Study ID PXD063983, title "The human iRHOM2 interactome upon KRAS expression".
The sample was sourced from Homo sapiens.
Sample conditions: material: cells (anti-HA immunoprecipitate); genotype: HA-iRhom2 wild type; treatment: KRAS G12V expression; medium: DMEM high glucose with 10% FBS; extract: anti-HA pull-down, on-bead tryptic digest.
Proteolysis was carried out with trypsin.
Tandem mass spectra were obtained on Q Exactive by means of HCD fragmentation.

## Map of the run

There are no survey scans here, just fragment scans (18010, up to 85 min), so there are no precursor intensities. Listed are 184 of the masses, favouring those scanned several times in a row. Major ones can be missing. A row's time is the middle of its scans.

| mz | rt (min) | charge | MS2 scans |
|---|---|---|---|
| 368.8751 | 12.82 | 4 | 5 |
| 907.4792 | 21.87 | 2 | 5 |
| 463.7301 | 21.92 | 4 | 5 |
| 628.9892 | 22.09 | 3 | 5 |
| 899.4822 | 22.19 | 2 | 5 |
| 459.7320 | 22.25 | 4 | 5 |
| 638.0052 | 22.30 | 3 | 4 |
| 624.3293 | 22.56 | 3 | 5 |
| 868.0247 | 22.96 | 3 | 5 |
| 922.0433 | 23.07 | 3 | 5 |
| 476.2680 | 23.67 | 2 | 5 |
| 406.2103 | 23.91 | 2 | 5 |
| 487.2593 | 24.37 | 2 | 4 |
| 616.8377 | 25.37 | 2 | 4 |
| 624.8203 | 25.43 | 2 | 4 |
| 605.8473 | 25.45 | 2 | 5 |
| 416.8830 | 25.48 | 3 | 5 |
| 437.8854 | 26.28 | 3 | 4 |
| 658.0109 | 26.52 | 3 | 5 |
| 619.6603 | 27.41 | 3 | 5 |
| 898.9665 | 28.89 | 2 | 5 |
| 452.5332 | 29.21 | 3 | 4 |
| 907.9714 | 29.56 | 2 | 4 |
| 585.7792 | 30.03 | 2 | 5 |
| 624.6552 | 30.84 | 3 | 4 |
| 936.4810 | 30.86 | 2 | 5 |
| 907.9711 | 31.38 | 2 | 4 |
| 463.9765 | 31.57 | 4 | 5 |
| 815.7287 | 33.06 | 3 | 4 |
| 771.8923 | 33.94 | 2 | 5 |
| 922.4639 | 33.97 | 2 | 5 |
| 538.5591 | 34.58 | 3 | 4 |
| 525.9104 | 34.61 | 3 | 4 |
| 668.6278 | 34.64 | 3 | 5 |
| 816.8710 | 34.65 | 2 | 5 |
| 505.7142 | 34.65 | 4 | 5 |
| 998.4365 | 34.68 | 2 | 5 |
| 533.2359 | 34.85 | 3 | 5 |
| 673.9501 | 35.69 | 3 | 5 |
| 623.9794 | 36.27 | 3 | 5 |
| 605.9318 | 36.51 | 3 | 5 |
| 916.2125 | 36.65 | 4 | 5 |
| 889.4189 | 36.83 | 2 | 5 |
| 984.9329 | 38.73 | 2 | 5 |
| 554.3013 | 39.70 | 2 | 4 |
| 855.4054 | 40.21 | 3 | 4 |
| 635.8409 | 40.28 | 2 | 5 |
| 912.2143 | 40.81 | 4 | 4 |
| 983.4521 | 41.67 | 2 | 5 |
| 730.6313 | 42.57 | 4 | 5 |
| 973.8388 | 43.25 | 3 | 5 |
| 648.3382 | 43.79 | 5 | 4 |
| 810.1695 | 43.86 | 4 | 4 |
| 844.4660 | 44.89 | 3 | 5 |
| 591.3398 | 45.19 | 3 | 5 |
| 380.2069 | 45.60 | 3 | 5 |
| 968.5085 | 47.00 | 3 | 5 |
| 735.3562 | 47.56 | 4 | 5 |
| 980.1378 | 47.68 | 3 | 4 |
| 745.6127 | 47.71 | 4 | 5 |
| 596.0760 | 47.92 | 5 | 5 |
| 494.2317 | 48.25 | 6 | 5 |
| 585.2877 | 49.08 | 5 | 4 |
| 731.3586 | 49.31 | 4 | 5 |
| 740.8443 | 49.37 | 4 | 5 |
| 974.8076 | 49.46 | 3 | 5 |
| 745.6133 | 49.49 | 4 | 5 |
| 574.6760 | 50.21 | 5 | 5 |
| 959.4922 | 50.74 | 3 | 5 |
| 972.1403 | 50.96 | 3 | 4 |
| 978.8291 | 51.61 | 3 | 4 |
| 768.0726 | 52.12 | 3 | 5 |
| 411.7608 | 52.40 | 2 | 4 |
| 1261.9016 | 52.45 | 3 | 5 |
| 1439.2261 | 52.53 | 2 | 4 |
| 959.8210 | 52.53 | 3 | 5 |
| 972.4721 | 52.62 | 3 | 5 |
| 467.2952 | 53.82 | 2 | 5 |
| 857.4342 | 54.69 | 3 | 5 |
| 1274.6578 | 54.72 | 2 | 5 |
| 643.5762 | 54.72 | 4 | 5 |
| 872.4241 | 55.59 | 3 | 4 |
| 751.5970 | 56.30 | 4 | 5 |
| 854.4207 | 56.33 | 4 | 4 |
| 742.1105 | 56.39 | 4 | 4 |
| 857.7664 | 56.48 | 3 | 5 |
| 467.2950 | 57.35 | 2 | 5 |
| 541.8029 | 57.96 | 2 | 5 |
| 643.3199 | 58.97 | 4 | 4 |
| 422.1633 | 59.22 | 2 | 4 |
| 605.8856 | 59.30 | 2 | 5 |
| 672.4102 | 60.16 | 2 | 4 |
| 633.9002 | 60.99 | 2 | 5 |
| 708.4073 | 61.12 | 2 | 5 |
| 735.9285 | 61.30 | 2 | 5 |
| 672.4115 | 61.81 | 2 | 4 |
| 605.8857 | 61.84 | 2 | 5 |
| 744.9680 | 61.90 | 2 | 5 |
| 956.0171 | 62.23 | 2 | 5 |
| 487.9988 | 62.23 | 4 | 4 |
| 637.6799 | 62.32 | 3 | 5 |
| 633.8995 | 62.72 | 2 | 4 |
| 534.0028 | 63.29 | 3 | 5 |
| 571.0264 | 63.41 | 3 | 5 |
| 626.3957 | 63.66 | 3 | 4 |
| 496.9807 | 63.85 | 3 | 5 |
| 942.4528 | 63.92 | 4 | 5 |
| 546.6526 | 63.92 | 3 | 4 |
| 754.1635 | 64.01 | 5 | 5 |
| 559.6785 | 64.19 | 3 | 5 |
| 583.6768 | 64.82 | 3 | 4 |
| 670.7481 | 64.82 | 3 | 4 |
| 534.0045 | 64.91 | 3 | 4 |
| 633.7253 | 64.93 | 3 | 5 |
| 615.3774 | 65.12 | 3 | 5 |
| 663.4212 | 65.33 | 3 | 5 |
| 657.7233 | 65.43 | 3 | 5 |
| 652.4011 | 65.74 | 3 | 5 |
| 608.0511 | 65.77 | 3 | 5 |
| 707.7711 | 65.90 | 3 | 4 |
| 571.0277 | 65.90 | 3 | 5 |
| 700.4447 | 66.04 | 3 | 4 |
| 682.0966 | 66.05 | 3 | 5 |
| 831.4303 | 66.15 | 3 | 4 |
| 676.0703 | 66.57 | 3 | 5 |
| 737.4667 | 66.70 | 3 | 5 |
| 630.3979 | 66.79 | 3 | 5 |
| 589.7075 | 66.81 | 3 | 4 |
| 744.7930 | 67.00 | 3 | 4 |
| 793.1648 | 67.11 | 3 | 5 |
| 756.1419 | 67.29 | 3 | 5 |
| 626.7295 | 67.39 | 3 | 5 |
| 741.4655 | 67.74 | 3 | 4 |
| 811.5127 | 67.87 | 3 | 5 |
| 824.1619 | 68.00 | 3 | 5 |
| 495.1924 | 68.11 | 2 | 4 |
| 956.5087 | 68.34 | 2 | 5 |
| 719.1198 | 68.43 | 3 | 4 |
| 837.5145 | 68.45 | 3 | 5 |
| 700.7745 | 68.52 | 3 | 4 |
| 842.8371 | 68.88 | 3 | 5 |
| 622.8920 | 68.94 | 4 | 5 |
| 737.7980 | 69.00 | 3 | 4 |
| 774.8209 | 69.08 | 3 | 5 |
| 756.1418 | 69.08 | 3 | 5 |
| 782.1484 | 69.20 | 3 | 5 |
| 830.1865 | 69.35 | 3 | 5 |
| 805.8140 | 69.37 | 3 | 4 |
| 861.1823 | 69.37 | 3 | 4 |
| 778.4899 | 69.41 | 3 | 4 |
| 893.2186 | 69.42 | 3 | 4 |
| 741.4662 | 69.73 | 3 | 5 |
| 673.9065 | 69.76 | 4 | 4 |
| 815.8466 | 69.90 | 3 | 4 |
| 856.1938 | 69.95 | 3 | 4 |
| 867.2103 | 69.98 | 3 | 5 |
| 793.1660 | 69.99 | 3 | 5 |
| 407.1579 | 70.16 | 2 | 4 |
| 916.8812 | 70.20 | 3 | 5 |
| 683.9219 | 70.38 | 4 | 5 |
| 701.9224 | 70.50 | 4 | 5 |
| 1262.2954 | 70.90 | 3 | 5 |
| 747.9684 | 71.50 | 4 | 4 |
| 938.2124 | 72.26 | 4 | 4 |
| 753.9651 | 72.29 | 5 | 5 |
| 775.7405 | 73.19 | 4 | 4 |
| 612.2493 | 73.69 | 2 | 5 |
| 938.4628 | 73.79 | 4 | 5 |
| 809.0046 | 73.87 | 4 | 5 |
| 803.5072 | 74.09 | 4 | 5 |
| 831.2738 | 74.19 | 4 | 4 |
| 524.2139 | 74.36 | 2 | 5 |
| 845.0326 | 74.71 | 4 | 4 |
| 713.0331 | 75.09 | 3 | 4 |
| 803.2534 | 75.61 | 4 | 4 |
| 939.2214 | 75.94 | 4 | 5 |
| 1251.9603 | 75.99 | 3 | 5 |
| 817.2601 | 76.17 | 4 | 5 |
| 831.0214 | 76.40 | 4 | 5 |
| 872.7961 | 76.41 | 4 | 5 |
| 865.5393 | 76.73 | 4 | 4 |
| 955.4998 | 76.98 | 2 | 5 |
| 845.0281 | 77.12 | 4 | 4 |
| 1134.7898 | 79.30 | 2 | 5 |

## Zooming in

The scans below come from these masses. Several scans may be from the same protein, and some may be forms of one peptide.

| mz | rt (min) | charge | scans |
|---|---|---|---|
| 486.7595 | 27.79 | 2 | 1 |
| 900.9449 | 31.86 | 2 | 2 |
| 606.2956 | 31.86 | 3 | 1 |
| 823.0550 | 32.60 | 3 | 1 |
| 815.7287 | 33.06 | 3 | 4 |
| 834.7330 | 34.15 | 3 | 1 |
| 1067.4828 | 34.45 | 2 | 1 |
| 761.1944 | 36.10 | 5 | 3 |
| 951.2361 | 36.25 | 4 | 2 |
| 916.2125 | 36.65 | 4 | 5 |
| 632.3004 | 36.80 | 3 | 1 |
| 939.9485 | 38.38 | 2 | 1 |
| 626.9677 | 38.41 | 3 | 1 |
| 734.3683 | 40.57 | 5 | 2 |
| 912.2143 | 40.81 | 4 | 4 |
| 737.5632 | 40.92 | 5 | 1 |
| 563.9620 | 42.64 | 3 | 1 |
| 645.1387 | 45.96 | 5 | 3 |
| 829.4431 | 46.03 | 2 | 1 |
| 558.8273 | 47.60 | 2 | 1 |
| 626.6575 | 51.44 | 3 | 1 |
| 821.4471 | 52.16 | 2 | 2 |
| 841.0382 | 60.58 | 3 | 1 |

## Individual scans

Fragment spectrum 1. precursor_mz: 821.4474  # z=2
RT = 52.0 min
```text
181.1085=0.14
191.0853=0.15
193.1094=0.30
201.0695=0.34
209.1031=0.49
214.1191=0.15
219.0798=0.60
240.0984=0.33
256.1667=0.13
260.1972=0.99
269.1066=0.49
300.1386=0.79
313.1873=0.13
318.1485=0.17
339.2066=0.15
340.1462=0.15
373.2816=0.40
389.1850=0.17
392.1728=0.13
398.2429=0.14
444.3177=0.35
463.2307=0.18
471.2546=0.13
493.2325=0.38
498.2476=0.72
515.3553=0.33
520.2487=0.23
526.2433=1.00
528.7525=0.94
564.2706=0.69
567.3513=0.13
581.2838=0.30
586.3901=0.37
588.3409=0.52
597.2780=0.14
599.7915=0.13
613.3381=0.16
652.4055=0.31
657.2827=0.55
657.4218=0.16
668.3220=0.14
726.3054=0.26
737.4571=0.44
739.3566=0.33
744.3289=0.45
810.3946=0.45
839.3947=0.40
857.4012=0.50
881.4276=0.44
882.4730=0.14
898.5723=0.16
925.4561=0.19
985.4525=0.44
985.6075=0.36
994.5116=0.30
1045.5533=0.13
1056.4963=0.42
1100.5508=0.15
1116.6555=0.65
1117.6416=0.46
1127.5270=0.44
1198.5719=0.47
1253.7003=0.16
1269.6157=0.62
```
Proposed sequence: MSVAHMSLQAAAALLK
Estimated confidence: very strong, 99%
Explained peaks:
ion	m/z
internal AH-28	181.1085
a2	191.0853
b2-18	201.0695
internal AH	209.1031
internal AAA	214.1191
b2	219.0798
internal AAL	256.1667
y2	260.1972
internal HM	269.1066
b3-18	300.1386
internal LQA	313.1873
b3	318.1485
internal AHM	340.1462
y3	373.2816
b4	389.1850
y4	444.3177
b9^2	493.2325
a5	498.2476
y5	515.3553
b5	526.2433
b10^2	528.7525
b11^2	564.2706
y6	586.3901
b12^2	599.7915
b6	657.2827
y7	657.4218
b7-18	726.3054
b8-18	839.3947
b8	857.4012
y9	898.5723
b9	985.4525
y10	985.6075
b10	1056.4963
y11	1116.6555
b11	1127.5270
b12	1198.5719
y12	1253.7003
b13	1269.6157

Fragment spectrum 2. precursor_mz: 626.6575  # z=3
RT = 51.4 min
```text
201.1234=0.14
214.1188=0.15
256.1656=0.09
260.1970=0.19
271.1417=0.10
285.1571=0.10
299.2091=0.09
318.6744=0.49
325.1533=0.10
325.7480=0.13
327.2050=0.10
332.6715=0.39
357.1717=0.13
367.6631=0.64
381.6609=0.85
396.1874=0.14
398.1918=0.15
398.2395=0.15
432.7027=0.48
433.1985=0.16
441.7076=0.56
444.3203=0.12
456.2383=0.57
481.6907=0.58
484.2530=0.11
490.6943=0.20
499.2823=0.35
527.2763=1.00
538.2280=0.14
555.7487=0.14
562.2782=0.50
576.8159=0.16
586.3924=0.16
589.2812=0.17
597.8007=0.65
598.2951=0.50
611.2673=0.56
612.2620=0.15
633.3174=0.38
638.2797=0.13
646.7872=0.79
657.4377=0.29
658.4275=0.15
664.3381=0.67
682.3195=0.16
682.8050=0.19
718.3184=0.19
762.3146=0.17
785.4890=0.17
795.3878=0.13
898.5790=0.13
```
Compared with scan 1, this peptide measures about 236.07 Da heavier. The peaks in common include scan 1's y2, y4, y6, y7 and y9. Moved by the same mass, divided by the ion's charge: scan 1's b5 to 762.3146 (b6 here), b9^2 to 611.2673 (b10^2 here), b10^2 to 646.7872 (b11^2 here).
Proposed sequence: RMS[+79.9663]VAHMSLQAAAALLK
Estimated confidence: strong, 95%
Explained peaks:
ion	m/z
internal SL	201.1234
internal AAA	214.1188
internal AAL	256.1656
y2	260.1970
internal QAA	271.1417
internal AAAA	285.1571
internal AAAL	327.2050
b6-98^2	332.6715
b3-98	357.1717
b6^2	381.6609
b7-98^2	398.1918
b8-98^2	441.7076
y4	444.3203
b4-98	456.2383
b8-18^2	481.6907
b8^2	490.6943
b5-98	527.2763
b9-18^2	538.2280
b10-98^2	562.2782
y6	586.3924
b11-98^2	597.8007
b10^2	611.2673
b12-98^2	633.3174
b11-17^2	638.2797
b11^2	646.7872
y7	657.4377
b6-98	664.3381
b6	762.3146
y8	785.4890
b7-98	795.3878
y9	898.5790

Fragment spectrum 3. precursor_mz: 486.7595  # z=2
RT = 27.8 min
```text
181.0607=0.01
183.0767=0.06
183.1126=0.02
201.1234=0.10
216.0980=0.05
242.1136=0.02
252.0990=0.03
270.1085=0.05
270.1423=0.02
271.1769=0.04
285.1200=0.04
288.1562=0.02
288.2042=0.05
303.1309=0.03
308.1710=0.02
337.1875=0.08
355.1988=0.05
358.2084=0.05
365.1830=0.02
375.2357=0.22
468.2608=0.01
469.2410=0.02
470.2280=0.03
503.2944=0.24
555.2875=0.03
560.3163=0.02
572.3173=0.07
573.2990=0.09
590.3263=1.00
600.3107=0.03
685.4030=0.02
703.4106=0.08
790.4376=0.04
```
Proposed sequence: [-17.0265]-QASLSQSIR
Estimated confidence: very strong, 99%
Explained peaks:
ion	m/z
b2	183.0767
internal SL-18	183.1126
internal SL	201.1234
internal SQ	216.0980
a3	242.1136
b3-18	252.0990
b3	270.1085
y2-17	271.1769
internal SQS-18	285.1200
internal SLS	288.1562
y2	288.2042
internal SQS	303.1309
y3-17	358.2084
b4-18	365.1830
y3	375.2357
b5	470.2280
y4	503.2944
y5-18	572.3173
y5-17	573.2990
y5	590.3263
y6-18	685.4030
y6	703.4106
y7	790.4376

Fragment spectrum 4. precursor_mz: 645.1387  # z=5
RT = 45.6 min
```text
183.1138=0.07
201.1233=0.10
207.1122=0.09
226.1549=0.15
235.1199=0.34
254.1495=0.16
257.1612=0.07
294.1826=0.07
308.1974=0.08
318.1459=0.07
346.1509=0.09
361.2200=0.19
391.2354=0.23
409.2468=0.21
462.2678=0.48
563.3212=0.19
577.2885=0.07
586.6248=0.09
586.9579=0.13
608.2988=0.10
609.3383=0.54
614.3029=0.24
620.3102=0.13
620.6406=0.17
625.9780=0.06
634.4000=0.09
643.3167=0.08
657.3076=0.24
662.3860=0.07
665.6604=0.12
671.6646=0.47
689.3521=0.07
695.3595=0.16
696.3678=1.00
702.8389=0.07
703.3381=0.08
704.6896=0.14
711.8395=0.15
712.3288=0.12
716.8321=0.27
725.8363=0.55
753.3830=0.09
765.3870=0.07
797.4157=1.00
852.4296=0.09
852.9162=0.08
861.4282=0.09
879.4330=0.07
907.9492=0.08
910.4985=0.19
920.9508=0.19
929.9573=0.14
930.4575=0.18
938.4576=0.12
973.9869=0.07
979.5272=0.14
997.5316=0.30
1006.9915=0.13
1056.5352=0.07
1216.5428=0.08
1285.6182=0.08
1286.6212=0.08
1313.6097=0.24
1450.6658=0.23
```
Proposed sequence: HPEEM[+15.9949]DRPHAPHPPLTPGVLSLTSFTSVR
Estimated confidence: moderate, 65%
Alternative assignments: HPEEMDRPHAPHPPLTP[+15.9949]GVLSLTSFTSVR, very weak, 15%
The peaks do not settle the modification site.
Explained peaks, assuming the first:
ion	m/z
internal LS-18	183.1138
internal LS	201.1233
b2	235.1199
internal PGV	254.1495
y2-17	257.1612
internal PPL	308.1974
b3-18	346.1509
y3	361.2200
internal PPLT	409.2468
y4	462.2678
internal PPLTPG	563.3212
y5	609.3383
y6	696.3678
y7	797.4157
y8	910.4985
y9-18	979.5272
y9	997.5316

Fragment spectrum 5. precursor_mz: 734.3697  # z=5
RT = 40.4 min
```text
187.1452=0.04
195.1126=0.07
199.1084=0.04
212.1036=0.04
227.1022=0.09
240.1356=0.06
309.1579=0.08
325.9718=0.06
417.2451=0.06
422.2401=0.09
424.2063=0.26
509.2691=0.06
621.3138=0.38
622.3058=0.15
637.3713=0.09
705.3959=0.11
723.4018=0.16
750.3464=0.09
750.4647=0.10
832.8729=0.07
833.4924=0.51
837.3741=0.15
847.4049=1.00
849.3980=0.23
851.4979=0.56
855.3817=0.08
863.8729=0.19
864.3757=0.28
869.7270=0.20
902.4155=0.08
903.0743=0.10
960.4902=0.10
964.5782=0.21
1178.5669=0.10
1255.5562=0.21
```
Proposed sequence: KPPNLSITIPPPEKETQAPGEQDSMLPEGFQNR + a sodium ion in place of a proton (+21.982 Da) (site open)
Estimated confidence: weak, 40%
Explained peaks:
ion	m/z
internal PP	195.1126
internal PE-28	199.1084
internal PN	212.1036
internal PE	227.1022
internal PPN	309.1579
b8-18^2	417.2451
internal PPNL	422.2401
y7^2	424.2063
internal PPNLS	509.2691
y5	621.3138
b6	637.3713
y6	750.3464
b7	750.4647
b8-18	833.4924
y22^3	837.3741
y7	847.4049
b8	851.4979
y15^2	863.8729
y15^2 M+1	864.3757
y23^3	869.7270
y8	960.4902
b9	964.5782
y10	1178.5669
y22^2	1255.5562

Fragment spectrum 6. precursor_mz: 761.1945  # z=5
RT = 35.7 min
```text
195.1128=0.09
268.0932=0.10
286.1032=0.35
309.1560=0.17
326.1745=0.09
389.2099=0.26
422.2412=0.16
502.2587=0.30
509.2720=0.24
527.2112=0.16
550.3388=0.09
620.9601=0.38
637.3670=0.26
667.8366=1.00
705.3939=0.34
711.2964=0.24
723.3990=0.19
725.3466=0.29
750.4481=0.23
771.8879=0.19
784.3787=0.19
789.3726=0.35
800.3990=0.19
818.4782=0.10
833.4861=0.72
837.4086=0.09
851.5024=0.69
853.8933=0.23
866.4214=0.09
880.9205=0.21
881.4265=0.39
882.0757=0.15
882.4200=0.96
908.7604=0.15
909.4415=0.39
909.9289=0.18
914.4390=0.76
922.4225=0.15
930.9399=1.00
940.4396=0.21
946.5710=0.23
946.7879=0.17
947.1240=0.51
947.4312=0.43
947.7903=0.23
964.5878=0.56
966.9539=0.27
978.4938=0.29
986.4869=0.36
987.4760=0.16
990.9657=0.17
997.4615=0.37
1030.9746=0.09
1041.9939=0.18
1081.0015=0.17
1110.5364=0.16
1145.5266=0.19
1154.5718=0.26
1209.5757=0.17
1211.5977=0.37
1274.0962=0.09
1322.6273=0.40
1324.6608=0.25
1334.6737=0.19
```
Proposed sequence: KPPNLSITIPPPEKETQAPGEQDSMLPEGFQNRR
Estimated confidence: very strong, 99%
Explained peaks:
ion	m/z
internal PP	195.1128
internal PPN	309.1560
y6^2	389.2099
internal PPNL	422.2412
y8^2	502.2587
internal PPNLS	509.2720
internal PGEQD	527.2112
b5	550.3388
y16^3	620.9601
b6	637.3670
y11^2	667.8366
y12^2	725.3466
b7	750.4481
y13^2	789.3726
b8-18	833.4861
b8	851.5024
y14^2	853.8933
y23^3	882.0757
y15^2	882.4200
y24^3	914.4390
y16-17^2	922.4225
y16^2	930.9399
b9-18	946.5710
y25^3	946.7879
y25^3 M+1	947.1240
b9	964.5878
y8-17	986.4869
y19^2	1081.0015
y20^2	1145.5266
y21^2	1209.5757
y22^2	1274.0962
y23^2	1322.6273
y11	1334.6737

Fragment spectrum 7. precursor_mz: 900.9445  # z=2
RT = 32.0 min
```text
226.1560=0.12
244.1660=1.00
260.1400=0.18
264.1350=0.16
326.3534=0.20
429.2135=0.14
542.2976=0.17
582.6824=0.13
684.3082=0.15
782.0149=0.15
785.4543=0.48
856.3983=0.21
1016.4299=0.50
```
Proposed sequence: TW[+15.9949]AAHTTAC[+57.0215]PPSFLPK
Estimated confidence: very weak, 35%
Explained peaks:
ion	m/z
y2-18	226.1560
y2	244.1660
internal PPSF	429.2135
internal PPSFL	542.2976
b6	684.3082
y7	785.4543
b8	856.3983
b9	1016.4299

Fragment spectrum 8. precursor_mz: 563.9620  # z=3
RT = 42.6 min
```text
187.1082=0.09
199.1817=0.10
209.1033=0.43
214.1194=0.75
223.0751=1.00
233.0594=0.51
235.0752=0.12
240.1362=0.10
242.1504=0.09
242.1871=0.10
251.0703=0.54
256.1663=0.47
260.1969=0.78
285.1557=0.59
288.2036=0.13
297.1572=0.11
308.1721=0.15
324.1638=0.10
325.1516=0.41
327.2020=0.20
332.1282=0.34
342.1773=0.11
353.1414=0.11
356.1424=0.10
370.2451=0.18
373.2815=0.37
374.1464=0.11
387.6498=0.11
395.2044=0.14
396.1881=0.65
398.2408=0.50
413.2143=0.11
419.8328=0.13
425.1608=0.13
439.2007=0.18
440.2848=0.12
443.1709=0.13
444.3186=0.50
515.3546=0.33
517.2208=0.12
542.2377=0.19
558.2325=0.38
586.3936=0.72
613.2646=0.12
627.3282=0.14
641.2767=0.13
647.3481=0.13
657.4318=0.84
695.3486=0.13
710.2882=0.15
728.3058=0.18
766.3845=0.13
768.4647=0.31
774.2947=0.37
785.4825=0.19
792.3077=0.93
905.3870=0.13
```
Relative to scan 1, this peptide measures about 47.98 Da heavier. The peaks in common include that scan's y2, y3, y4, y5, y6 and y7. Shifted by that mass, divided by the ion's charge: scan 1's b8 to 905.3870, b9^2 to 517.2208.
Proposed sequence: M[+31.9898]SVAHM[+15.9949]SLQAAAALLK
Estimated confidence: strong, 90%
Explained peaks:
ion	m/z
internal SV	187.1082
internal AH	209.1033
internal AAA	214.1194
a2	223.0751
b2-18	233.0594
internal M[+15.9949]S	235.0752
internal LQ	242.1504
y2-18	242.1871
b2	251.0703
internal AAL	256.1663
y2	260.1969
internal AAAA	285.1557
internal VAH	308.1721
internal AAAL	327.2020
b3-18	332.1282
internal QAAA	342.1773
b6^2	353.1414
y3	373.2815
b7-18^2	387.6498
internal SVAH	395.2044
internal AHM[+15.9949]S	443.1709
y4	444.3186
y5	515.3546
b9^2	517.2208
b5	558.2325
y6	586.3936
b6-64	641.2767
y7	657.4318
b7-64	728.3058
y8-17	768.4647
b7-18	774.2947
y8	785.4825
b7	792.3077
b8	905.3870

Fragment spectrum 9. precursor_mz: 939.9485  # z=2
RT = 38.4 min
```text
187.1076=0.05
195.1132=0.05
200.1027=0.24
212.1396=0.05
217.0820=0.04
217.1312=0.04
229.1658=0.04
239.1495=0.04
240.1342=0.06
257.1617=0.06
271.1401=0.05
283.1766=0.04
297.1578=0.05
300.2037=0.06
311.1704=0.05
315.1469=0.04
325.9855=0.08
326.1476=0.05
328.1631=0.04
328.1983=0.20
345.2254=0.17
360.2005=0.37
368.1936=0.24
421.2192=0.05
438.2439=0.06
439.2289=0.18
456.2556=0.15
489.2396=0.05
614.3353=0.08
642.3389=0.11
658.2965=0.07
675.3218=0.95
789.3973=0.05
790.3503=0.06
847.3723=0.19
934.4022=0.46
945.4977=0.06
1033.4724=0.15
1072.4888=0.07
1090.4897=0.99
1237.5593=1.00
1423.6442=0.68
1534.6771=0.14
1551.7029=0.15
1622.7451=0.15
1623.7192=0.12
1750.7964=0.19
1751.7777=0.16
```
Proposed sequence: KGAAQWFGVSGDWEGQR
Estimated confidence: very strong, 99%
Explained peaks:
ion	m/z
internal VS	187.1076
internal AQ	200.1027
a3	229.1658
b3-18	239.1495
b3-17	240.1342
b3	257.1617
internal AAQ	271.1401
a4	300.2037
b4-17	311.1704
internal QW	315.1469
internal GAAQ	328.1631
b4	328.1983
y3	360.2005
b5-18	438.2439
b5-17	439.2289
b5	456.2556
y4	489.2396
b6	642.3389
y5-17	658.2965
y5	675.3218
y6	790.3503
y7	847.3723
y8	934.4022
b9	945.4977
y9	1033.4724
y10-18	1072.4888
y10	1090.4897
y11	1237.5593
y12	1423.6442
y13-17	1534.6771
y13	1551.7029
y14	1622.7451
y16	1750.7964

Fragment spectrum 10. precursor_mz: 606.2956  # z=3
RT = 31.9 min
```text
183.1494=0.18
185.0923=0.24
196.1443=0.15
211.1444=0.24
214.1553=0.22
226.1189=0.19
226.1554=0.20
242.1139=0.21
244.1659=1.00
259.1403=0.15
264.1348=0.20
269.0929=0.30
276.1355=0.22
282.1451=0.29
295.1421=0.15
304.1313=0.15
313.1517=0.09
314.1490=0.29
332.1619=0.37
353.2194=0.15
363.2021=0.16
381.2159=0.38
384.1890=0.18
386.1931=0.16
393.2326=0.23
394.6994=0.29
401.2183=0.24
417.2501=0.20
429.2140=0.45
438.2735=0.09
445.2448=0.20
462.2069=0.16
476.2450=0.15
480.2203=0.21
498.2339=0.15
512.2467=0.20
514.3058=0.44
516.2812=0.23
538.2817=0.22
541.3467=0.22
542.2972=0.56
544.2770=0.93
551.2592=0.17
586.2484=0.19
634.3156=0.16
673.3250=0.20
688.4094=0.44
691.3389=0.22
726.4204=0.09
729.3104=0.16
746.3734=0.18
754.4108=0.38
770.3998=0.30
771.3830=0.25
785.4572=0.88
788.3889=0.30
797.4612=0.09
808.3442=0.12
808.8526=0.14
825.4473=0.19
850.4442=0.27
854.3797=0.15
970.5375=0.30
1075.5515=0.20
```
Proposed sequence: TW[+31.9898]AAHTTAC[+57.0215]PPSFLPK
Estimated confidence: very weak, 35%
Explained peaks:
ion	m/z
y2-18	226.1554
y2	244.1659
y7^2	393.2326
y13^3	476.2450
y6	688.4094
y7	785.4572
b8-18	854.3797

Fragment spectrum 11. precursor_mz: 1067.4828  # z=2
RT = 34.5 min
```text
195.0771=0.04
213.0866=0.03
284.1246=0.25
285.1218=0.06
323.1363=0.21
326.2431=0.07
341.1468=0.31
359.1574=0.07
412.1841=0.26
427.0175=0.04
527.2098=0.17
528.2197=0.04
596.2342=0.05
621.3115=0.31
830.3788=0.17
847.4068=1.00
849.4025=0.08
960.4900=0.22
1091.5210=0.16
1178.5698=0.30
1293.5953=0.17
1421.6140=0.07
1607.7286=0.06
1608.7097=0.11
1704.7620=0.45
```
Proposed sequence: ETQAPGEQDSMLPEGFQNR
Estimated confidence: very strong, 99%
Explained peaks:
ion	m/z
b2-18	213.0866
internal PGE	284.1246
b3-18	341.1468
b3	359.1574
b4-18	412.1841
internal PGEQD	527.2098
y5	621.3115
y7-17	830.3788
y7	847.4068
y8	960.4900
y9	1091.5210
y10	1178.5698
y11	1293.5953
y14	1607.7286
y15	1704.7620

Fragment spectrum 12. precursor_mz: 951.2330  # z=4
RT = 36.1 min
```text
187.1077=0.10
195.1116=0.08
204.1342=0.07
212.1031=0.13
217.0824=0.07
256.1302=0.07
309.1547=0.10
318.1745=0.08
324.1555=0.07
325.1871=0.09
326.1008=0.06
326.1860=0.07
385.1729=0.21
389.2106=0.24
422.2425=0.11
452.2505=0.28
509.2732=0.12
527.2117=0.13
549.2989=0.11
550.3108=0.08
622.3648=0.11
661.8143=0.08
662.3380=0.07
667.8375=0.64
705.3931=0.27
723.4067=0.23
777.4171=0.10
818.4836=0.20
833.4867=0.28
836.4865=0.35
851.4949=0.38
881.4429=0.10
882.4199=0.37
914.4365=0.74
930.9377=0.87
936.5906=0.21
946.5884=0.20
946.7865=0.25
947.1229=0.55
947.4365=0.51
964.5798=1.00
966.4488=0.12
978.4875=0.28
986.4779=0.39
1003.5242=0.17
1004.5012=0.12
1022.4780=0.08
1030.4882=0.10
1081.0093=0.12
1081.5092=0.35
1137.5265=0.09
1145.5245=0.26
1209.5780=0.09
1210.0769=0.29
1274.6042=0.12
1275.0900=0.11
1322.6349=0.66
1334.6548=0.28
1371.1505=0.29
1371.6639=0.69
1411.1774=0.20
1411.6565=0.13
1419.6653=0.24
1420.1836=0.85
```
Same neutral mass as scan 6, at another charge and at about the same time. The peaks in common include scan 6's y15^2, y16^2, y19^2, y20^2, y21^2, y23^2, y24^3 and y25^3.
Proposed sequence: KPPNLSITIPPPEKETQAPGEQDSMLPEGFQNRR
Estimated confidence: strong, 90%
Explained peaks:
ion	m/z
internal PP	195.1116
internal PN	212.1031
internal PPN	309.1547
internal PPE	324.1555
internal PNL	325.1871
y6^2	389.2106
internal PPNL	422.2425
internal PPEK	452.2505
internal PPNLS	509.2732
internal PGEQD	527.2117
y11^2	667.8375
y6	777.4171
b8-18	833.4867
b8	851.4949
y15^2	882.4199
y24^3	914.4365
y16^2	930.9377
a9	936.5906
b9-18	946.5884
y25^3	946.7865
y25^3 M+1	947.1229
b9	964.5798
y17^2	966.4488
y8-17	986.4779
y8	1003.5242
y18^2	1030.4882
y19^2	1081.0093
y20^2	1145.5245
y21^2	1209.5780
y23^2	1322.6349
y11	1334.6548
y24^2	1371.1505
y24^2 M+1	1371.6639
y25-17^2	1411.1774
y25^2	1419.6653

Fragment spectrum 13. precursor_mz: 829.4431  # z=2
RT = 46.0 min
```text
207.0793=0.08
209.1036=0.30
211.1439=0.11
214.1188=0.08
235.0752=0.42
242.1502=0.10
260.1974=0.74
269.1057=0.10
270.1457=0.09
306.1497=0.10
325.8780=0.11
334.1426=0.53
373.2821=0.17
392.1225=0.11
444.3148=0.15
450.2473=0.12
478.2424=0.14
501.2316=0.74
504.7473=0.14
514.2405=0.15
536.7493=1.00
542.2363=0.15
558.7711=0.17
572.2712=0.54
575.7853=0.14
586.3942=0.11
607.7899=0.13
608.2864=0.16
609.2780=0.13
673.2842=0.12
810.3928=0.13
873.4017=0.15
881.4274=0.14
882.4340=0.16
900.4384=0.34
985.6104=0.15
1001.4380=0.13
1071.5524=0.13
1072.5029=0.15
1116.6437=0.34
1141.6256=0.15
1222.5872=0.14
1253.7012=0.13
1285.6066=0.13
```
Against scan 1, this peptide measures about 15.99 Da heavier. The peaks in common include that scan's y2, y3, y4, y6, y10, y11 and y12. Shifted by that mass: that scan's b2 to 235.0752, b3 to 334.1426, b5 to 542.2363, b6 to 673.2842, b8 to 873.4017.
Proposed sequence: M[+15.9949]SVAHMSLQAAAALLK
Estimated confidence: very strong, 99%
Explained peaks:
ion	m/z
a2	207.0793
internal AH	209.1036
internal AAA	214.1188
b2	235.0752
internal LQ	242.1502
y2	260.1974
internal HM	269.1057
b3-64	270.1457
a3	306.1497
b3	334.1426
y3	373.2821
y4	444.3148
b5-64	478.2424
b9^2	501.2316
b10^2	536.7493
b5	542.2363
b11^2	572.2712
y6	586.3942
b12^2	607.7899
b12^2 M+1	608.2864
b6	673.2842
b8	873.4017
y10	985.6104
b9	1001.4380
b10	1072.5029
y11	1116.6437
y12	1253.7012
b13	1285.6066

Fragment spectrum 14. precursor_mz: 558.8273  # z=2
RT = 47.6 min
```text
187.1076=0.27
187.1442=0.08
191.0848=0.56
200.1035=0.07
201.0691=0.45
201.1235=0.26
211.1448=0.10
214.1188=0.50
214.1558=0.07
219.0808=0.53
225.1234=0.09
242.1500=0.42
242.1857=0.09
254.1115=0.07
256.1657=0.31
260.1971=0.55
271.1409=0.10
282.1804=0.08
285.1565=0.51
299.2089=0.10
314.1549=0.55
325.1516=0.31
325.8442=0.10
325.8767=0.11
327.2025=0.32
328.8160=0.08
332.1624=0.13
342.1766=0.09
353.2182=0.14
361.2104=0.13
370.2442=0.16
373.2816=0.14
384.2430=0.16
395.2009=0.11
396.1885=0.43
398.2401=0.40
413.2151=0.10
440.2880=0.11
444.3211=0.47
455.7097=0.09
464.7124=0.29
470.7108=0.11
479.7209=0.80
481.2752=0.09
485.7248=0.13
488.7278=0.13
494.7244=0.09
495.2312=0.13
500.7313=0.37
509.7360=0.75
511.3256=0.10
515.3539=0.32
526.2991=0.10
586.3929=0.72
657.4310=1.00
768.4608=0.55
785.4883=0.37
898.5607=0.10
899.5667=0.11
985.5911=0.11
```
Relative to scan 1, the neutral mass is about 525.24 Da lighter. Recurring here: scan 1's y2, y3, y4, y5, y6, y7, y9 and y10. Shifted by that mass: that scan's b8 to 332.1624 (b3 here).
Proposed sequence: MSLQAAAALLK
Estimated confidence: very strong, 99%
Explained peaks:
ion	m/z
a2	191.0848
internal QA	200.1035
b2-18	201.0691
internal SL	201.1235
internal AAA	214.1188
internal LQ-28	214.1558
b2	219.0808
internal LQ	242.1500
y2-18	242.1857
internal AAL	256.1657
y2	260.1971
internal QAA	271.1409
internal AAAA	285.1565
b3-18	314.1549
internal AAAL	327.2025
b3	332.1624
internal QAAA	342.1766
y3	373.2816
y4	444.3211
y5	515.3539
y6	586.3929
y7	657.4310
y8-17	768.4608
y8	785.4883
y9	898.5607
y9 M+1	899.5667
y10	985.5911

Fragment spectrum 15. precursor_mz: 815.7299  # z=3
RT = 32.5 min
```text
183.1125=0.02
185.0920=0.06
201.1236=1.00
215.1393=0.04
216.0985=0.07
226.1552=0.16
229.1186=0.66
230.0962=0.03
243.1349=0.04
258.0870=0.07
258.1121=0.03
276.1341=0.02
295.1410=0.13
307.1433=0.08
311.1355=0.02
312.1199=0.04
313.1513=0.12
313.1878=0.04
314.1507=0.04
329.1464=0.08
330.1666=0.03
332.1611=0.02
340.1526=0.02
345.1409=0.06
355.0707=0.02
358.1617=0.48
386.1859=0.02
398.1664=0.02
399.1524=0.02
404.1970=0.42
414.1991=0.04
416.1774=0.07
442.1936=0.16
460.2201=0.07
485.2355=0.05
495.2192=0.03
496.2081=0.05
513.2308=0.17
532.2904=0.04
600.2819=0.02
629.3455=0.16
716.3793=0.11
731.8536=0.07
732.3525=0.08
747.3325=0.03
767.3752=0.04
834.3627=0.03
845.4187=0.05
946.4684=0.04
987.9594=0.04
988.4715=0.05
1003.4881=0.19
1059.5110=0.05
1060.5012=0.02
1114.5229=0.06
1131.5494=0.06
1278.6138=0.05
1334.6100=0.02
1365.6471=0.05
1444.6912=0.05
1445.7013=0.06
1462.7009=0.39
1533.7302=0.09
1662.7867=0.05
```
Proposed sequence: DLELPSQEAPSFQGTESPKPC[+57.0215]K
Estimated confidence: very strong, 99%
Explained peaks:
ion	m/z
internal PS	185.0920
a2	201.1236
internal LE-28	215.1393
internal SQ	216.0985
internal PK	226.1552
b2	229.1186
internal LE	243.1349
internal FQ	276.1341
internal PSQ-18	295.1410
y2	307.1433
internal QEA-18	311.1355
internal PSQ	313.1513
internal SPK	313.1878
internal PSF-18	314.1507
internal QEA	329.1464
a3	330.1666
internal PSF	332.1611
b3-18	340.1526
internal SQE	345.1409
b3	358.1617
y3-18	386.1859
y3	404.1970
internal SQEA	416.1774
internal PSQE	442.1936
internal PSFQ	460.2201
internal PSQEA	513.2308
y4	532.2904
y5	629.3455
y6	716.3793
y13^2	731.8536
y13^2 M+1	732.3525
y14^2	767.3752
y7	845.4187
y8	946.4684
y18^2	987.9594
y9	1003.4881
y10-17	1114.5229
y10	1131.5494
y11	1278.6138
y12	1365.6471
y13-18	1444.6912
y13-18 M+1	1445.7013
y13	1462.7009
y14	1533.7302
y15	1662.7867

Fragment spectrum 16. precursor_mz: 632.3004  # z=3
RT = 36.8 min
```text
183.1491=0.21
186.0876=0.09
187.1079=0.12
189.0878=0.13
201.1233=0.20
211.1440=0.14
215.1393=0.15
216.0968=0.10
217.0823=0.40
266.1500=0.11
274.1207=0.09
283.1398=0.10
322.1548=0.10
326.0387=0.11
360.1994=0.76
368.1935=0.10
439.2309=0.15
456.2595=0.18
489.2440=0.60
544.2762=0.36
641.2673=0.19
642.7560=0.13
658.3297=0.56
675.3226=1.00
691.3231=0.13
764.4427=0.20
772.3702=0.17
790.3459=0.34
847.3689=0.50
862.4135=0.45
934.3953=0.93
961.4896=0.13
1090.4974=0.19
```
Relative to scan 9, the neutral mass is about 16.00 Da heavier. Recurring here: scan 9's b5, y3, y4, y5, y6, y7, y8 and y10. Moved by the same mass: that scan's b6 to 658.3297, b9 to 961.4896.
Proposed sequence: KGAAQW[+15.9949]FGVSGDWEGQR
Estimated confidence: strong, 90%
Explained peaks:
ion	m/z
internal GQ	186.0876
internal VS	187.1079
y3	360.1994
b5-17	439.2309
b5	456.2595
y4	489.2440
b11-18^2	544.2762
b6	658.3297
y5	675.3226
y6	790.3459
y7	847.3689
b8	862.4135
y8	934.3953
b9	961.4896
y10	1090.4974

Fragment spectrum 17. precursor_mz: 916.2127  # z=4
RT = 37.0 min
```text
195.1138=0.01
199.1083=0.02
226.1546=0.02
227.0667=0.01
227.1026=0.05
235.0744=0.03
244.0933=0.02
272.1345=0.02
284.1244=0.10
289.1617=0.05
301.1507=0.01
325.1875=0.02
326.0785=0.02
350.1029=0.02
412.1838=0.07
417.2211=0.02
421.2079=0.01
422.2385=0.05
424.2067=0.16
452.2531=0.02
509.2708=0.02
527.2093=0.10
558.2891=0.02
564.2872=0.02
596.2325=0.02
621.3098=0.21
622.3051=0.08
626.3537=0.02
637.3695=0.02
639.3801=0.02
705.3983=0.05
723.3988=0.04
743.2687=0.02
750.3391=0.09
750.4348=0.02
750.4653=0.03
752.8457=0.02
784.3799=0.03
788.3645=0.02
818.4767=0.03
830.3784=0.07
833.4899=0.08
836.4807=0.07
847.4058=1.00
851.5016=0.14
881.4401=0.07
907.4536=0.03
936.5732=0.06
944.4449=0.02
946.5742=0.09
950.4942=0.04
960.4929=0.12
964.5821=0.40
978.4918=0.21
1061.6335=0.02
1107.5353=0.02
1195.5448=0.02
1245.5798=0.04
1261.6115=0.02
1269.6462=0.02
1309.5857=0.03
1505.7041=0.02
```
Against scan 6, this peptide measures about 140.11 Da lighter. Shared peaks include scan 6's b6, b8 and b9.
Proposed sequence: KPPNLSITIPPPEKETQAPGEQDSM[+15.9949]LPEGFQNR
Estimated confidence: strong, 90%
Explained peaks:
ion	m/z
internal PP	195.1138
internal PE-28	199.1083
b2	226.1546
internal PE	227.1026
internal SM[+15.9949]	235.0744
internal QD	244.0933
y2-17	272.1345
internal PGE	284.1244
y2	289.1617
internal TQA	301.1507
internal PNL	325.1875
internal DSM[+15.9949]	350.1029
internal PGEQ	412.1838
y3	417.2211
internal PPPE	421.2079
internal PPNL	422.2385
y7^2	424.2067
internal PPEK	452.2531
internal PPNLS	509.2708
internal PGEQD	527.2093
y4	564.2872
y5	621.3098
internal PNLSIT	626.3537
b6	637.3695
y7-17	830.3784
b8-18	833.4899
y7	847.4058
b8	851.5016
b9-18	946.5742
y8	960.4929
b9	964.5821
b10	1061.6335
y9	1107.5353
y21-17^2	1195.5448
y11-64	1245.5798
b24-17^2	1269.6462
y11	1309.5857

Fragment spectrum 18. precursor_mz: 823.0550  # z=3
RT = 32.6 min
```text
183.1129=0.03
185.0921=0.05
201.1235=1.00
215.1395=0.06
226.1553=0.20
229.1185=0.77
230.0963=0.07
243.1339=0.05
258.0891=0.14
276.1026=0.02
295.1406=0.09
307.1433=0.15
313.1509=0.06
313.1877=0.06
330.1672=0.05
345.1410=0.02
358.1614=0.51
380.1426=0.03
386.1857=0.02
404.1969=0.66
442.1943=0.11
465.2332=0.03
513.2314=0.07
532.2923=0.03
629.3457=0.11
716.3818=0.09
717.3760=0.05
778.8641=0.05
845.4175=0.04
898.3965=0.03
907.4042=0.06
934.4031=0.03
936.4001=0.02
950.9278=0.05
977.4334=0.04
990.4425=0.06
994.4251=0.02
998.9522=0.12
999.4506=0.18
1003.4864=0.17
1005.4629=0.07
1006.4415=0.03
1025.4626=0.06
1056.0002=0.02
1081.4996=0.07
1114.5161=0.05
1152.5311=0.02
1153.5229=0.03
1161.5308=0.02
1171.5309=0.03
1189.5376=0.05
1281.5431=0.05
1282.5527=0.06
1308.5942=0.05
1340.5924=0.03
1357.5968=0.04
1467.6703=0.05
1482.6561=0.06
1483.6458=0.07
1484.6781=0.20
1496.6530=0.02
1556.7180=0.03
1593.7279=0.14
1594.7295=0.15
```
Relative to scan 15, this peptide measures about 21.98 Da heavier. Shared peaks include scan 15's b3, y2, y3, y4, y5, y6, y7 and y9. Moved by the same mass, divided by the ion's charge: that scan's y18^2 to 998.9522.
Proposed sequence: DLELPSQEAPSFQGTESPKPC[+57.0215]K with a sodium ion in place of a proton (+21.982 Da) (unlocalised)
Estimated confidence: strong, 90%
Explained peaks:
ion	m/z
internal PS	185.0921
a2	201.1235
internal LE-28	215.1395
internal PK	226.1553
b2	229.1185
internal PC[+57.0215]-28	230.0963
internal LE	243.1339
internal PC[+57.0215]	258.0891
internal PSQ-18	295.1406
y2	307.1433
internal PSQ	313.1509
internal SPK	313.1877
a3	330.1672
b3	358.1614
y3-18	386.1857
y3	404.1969
y4	532.2923
y5	629.3457
y6	716.3818
y7	845.4175
y16-17^2	898.3965
b8	934.4031
y18-17^2	990.4425
y18^2	998.9522
y18^2 M+1	999.4506
y9	1003.4864
b9	1005.4629
y10-17	1114.5161
b11-18	1171.5309
b11	1189.5376

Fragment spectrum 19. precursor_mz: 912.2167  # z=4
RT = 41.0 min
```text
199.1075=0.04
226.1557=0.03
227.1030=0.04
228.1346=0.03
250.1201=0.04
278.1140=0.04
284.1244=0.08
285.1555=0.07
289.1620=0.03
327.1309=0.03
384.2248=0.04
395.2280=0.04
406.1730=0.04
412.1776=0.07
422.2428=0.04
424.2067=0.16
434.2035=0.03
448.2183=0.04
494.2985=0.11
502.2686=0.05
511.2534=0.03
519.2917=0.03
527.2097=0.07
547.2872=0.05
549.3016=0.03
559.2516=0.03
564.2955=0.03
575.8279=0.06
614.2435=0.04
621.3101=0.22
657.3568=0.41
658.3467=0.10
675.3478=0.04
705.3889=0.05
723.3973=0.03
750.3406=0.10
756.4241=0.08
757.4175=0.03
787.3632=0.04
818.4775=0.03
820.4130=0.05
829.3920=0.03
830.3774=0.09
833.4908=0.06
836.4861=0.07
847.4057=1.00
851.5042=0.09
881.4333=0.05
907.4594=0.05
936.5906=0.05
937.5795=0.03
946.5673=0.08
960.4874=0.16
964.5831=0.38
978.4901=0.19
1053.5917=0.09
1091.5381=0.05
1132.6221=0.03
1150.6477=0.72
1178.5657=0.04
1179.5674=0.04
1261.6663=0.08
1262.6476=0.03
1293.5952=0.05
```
Relative to scan 17, the neutral mass is about 15.98 Da lighter. The peaks in common include that scan's b8, b9, y2, y4, y5, y7, y7^2 and y8. Moved by the same mass: that scan's y9 to 1091.5381, y11 to 1293.5952.
Proposed sequence: KPPNLSITIPPPEKETQAPGEQDSMLPEGFQNR
Estimated confidence: strong, 90%
Explained peaks:
ion	m/z
internal PE-28	199.1075
b2	226.1557
internal PE	227.1030
internal NL	228.1346
internal PGE	284.1244
y2	289.1620
internal PPNL	422.2428
y7^2	424.2067
internal PGEQD	527.2097
internal PPPEK	549.3016
internal PEGFQ	559.2516
y4	564.2955
internal PGEQDS	614.2435
y5	621.3101
y7-18	829.3920
y7-17	830.3774
b8-18	833.4908
y7	847.4057
b8	851.5042
a9	936.5906
b9-18	946.5673
y8	960.4874
b9	964.5831
y9	1091.5381
y10	1178.5657
y10 M+1	1179.5674
y11	1293.5952

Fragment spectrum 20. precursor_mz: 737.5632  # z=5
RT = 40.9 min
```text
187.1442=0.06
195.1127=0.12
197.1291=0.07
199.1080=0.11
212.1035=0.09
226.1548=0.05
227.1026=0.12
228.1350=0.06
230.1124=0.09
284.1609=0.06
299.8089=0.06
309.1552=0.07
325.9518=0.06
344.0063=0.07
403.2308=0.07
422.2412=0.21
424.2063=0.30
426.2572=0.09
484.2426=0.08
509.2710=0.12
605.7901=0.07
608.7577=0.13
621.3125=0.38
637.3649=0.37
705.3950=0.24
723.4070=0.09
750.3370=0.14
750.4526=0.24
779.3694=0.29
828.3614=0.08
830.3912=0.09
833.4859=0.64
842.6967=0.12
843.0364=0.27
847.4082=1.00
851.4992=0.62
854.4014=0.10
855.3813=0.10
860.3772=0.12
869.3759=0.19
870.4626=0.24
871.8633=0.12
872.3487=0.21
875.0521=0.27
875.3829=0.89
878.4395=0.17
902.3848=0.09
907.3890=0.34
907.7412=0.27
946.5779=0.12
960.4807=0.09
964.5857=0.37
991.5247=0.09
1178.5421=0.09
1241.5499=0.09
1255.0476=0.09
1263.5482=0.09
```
Proposed sequence: KPPNLSITIPPPEKETQAPGEQDSMLPEGFQNR + a potassium ion in place of a proton (+37.956 Da) (site open)
Estimated confidence: weak, 40%
Explained peaks:
ion	m/z
internal PP	195.1127
internal PE-28	199.1080
internal PN	212.1035
b2	226.1548
internal PE	227.1026
internal NL	228.1350
internal TQ	230.1124
internal PPN	309.1552
internal PPNL	422.2412
y7^2	424.2063
b8^2	426.2572
internal PEKE	484.2426
internal PPNLS	509.2710
y5	621.3125
b6	637.3649
b7	750.4526
y7-17	830.3912
b8-18	833.4859
y22^3	842.6967
y22^3 M+1	843.0364
y7	847.4082
b8	851.4992
y15^2	871.8633
y23^3	875.0521
y16^2	907.3890
b9-18	946.5779
y8	960.4807
b9	964.5857
y10	1178.5421
y22-17^2	1255.0476
y22^2	1263.5482

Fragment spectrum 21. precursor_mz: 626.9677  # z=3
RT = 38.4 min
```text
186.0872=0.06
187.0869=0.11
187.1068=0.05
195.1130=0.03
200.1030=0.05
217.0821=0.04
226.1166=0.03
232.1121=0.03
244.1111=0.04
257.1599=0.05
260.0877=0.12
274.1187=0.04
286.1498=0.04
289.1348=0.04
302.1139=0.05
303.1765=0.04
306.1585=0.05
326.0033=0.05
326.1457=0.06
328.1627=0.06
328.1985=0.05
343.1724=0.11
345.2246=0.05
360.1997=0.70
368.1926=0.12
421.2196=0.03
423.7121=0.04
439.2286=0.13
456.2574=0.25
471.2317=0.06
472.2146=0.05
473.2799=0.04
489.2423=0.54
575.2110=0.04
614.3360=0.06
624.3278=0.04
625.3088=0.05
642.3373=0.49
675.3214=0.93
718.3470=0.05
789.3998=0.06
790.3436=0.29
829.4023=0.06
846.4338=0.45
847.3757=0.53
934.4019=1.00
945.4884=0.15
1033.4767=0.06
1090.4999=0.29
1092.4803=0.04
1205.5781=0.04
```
Same neutral mass as scan 9, at another charge and at about the same time. Recurring here: scan 9's y3, y4, y5, y6, y7, y8, y9 and y10.
Proposed sequence: KGAAQWFGVSGDWEGQR
Estimated confidence: very strong, 99%
Explained peaks:
ion	m/z
internal GQ	186.0872
internal VS	187.1068
internal AQ	200.1030
b3	257.1599
internal SGD	260.0877
internal DW-28	274.1187
y2-17	286.1498
internal DW	302.1139
y2	303.1765
internal GAAQ	328.1627
b4	328.1985
y3-17	343.1724
y3	360.1997
b8^2	423.7121
b5-17	439.2286
b5	456.2574
y4-18	471.2317
y4-17	472.2146
y4	489.2423
b6-18	624.3278
b6-17	625.3088
b6	642.3373
y5	675.3214
b7	789.3998
y6	790.3436
b8-17	829.4023
b8	846.4338
y7	847.3757
y8	934.4019
b9	945.4884
y9	1033.4767
y10	1090.4999

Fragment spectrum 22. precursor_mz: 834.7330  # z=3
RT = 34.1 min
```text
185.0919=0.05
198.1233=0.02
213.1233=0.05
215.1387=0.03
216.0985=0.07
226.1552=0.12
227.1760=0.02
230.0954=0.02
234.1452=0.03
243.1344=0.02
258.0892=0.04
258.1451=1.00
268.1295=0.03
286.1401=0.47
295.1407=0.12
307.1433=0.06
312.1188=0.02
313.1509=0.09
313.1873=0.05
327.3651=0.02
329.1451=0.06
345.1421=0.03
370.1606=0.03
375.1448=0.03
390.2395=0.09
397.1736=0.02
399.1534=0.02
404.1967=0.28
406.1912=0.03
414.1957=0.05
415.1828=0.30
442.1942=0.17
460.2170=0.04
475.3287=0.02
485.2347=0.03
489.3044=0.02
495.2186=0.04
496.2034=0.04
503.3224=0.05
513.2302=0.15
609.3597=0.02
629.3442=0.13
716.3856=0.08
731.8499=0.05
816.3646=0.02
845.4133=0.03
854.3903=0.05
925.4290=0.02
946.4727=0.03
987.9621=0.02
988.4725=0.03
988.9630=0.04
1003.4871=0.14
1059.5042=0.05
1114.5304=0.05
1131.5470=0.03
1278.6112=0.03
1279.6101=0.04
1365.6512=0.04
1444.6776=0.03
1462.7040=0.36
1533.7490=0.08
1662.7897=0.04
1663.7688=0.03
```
Relative to scan 15, the neutral mass is about 57.01 Da heavier. Recurring here: scan 15's y10, y11, y12, y13, y13^2, y14, y15 and y18^2.
Proposed sequence: [+57.0215]-DLELPSQEAPSFQGTESPKPC[+57.0215]K
Estimated confidence: weak, 55%
Alternative assignments: D[+57.0215]LELPSQEAPSFQGTESPKPC[+57.0215]K, very weak, 20%
The peaks do not settle the modification site.
Explained peaks, assuming the first:
ion	m/z
internal PS	185.0919
internal LE-28	215.1387
internal SQ	216.0985
internal PK	226.1552
internal PC[+57.0215]-28	230.0954
internal LE	243.1344
internal PC[+57.0215]	258.0892
a2	258.1451
b2-18	268.1295
b2	286.1401
internal PSQ-18	295.1407
y2	307.1433
internal PSQ	313.1509
internal SPK	313.1873
internal QEA	329.1451
internal SQE	345.1421
b3-18	397.1736
y3	404.1967
b3	415.1828
internal PSQE	442.1942
internal PSFQ	460.2170
internal PSQEA	513.2302
y5	629.3442
y6	716.3856
y13^2	731.8499
y7	845.4133
y8	946.4727
y18^2	987.9621
y18^2 M+1	988.4725
y9	1003.4871
y10-17	1114.5304
y10	1131.5470
y11	1278.6112
y11 M+1	1279.6101
y12	1365.6512
y13-18	1444.6776
y13	1462.7040
y14	1533.7490
y15	1662.7897

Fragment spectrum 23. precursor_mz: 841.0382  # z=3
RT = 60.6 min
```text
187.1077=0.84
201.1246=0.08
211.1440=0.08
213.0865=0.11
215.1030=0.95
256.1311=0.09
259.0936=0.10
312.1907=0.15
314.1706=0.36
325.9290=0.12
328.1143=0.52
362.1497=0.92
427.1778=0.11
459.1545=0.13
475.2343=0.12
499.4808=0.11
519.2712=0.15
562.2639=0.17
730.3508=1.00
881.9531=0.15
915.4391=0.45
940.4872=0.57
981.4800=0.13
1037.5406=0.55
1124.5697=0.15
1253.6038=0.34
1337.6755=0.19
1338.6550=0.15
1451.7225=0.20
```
Proposed sequence: EEMSSMPDDVFESPPLSASYFR
Estimated confidence: strong, 90%
Explained peaks:
ion	m/z
b2	259.0936
internal PDD	328.1143
b4-18	459.1545
y9^2	519.2712
y6	730.3508
y8	940.4872
y9	1037.5406
y10	1124.5697
y11	1253.6038

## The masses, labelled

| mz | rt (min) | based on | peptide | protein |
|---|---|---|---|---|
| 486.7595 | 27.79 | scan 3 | [-17.0265]-QASLSQSIR | RHBDF2 |
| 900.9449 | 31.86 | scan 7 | TW[+15.9949]AAHTTAC[+57.0215]PPSFLPK (only a guess) | RHBDF2, if the peptide is right |
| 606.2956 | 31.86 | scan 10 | TW[+31.9898]AAHTTAC[+57.0215]PPSFLPK (only a guess) | RHBDF2, if the peptide is right |
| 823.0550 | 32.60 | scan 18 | DLELPSQEAPSFQGTESPKPC[+57.0215]K with a sodium ion in place of a proton (+21.982 Da); the site is not settled | RHBDF2 |
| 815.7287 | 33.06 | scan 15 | DLELPSQEAPSFQGTESPKPC[+57.0215]K | RHBDF2 |
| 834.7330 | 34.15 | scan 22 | [+57.0215]-DLELPSQEAPSFQGTESPKPC[+57.0215]K (uncertain) | RHBDF2, if the peptide is right |
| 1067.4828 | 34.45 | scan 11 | ETQAPGEQDSMLPEGFQNR | RHBDF2 |
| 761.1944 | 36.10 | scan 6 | KPPNLSITIPPPEKETQAPGEQDSMLPEGFQNRR | RHBDF2 |
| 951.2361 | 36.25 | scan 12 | KPPNLSITIPPPEKETQAPGEQDSMLPEGFQNRR | RHBDF2 |
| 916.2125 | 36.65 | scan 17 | KPPNLSITIPPPEKETQAPGEQDSM[+15.9949]LPEGFQNR | RHBDF2 |
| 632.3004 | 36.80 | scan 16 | KGAAQW[+15.9949]FGVSGDWEGQR | RHBDF2 |
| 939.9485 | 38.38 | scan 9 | KGAAQWFGVSGDWEGQR | RHBDF2 |
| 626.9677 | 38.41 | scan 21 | KGAAQWFGVSGDWEGQR | RHBDF2 |
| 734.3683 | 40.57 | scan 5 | KPPNLSITIPPPEKETQAPGEQDSMLPEGFQNR plus a sodium ion in place of a proton (+21.982 Da), site not determined (only a guess) | RHBDF2, if the peptide is right |
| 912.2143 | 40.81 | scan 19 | KPPNLSITIPPPEKETQAPGEQDSMLPEGFQNR | RHBDF2 |
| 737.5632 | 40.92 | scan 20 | KPPNLSITIPPPEKETQAPGEQDSMLPEGFQNR, carrying a potassium ion in place of a proton (+37.956 Da) at an undetermined site (only a guess) | RHBDF2, if the peptide is right |
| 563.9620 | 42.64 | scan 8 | M[+31.9898]SVAHM[+15.9949]SLQAAAALLK | RHBDF2 |
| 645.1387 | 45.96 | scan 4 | HPEEM[+15.9949]DRPHAPHPPLTPGVLSLTSFTSVR (uncertain) | RHBDF2, if the peptide is right |
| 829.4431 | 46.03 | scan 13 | M[+15.9949]SVAHMSLQAAAALLK | RHBDF2 |
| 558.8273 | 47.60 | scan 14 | MSLQAAAALLK | RHBDF2 |
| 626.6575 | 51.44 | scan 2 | RMS[+79.9663]VAHMSLQAAAALLK | RHBDF2 |
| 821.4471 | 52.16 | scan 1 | MSVAHMSLQAAAALLK | RHBDF2 |
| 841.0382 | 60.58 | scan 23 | EEMSSMPDDVFESPPLSASYFR | RHBDF2 |

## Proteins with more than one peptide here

- Scans 1, 2, 3, 6, 8, 9, 11, 12, 13, 14, 15, 16, 17, 18, 19, 21 and 23: 10 peptides of Inactive rhomboid protein 2 (RHBDF2, Q6PJF5). These scans cover residues 23-56, 111-136, 161-182, 237-253 and 297-318 of its 856 residues. Scans 4, 5, 7, 10, 20 and 22 may belong here too.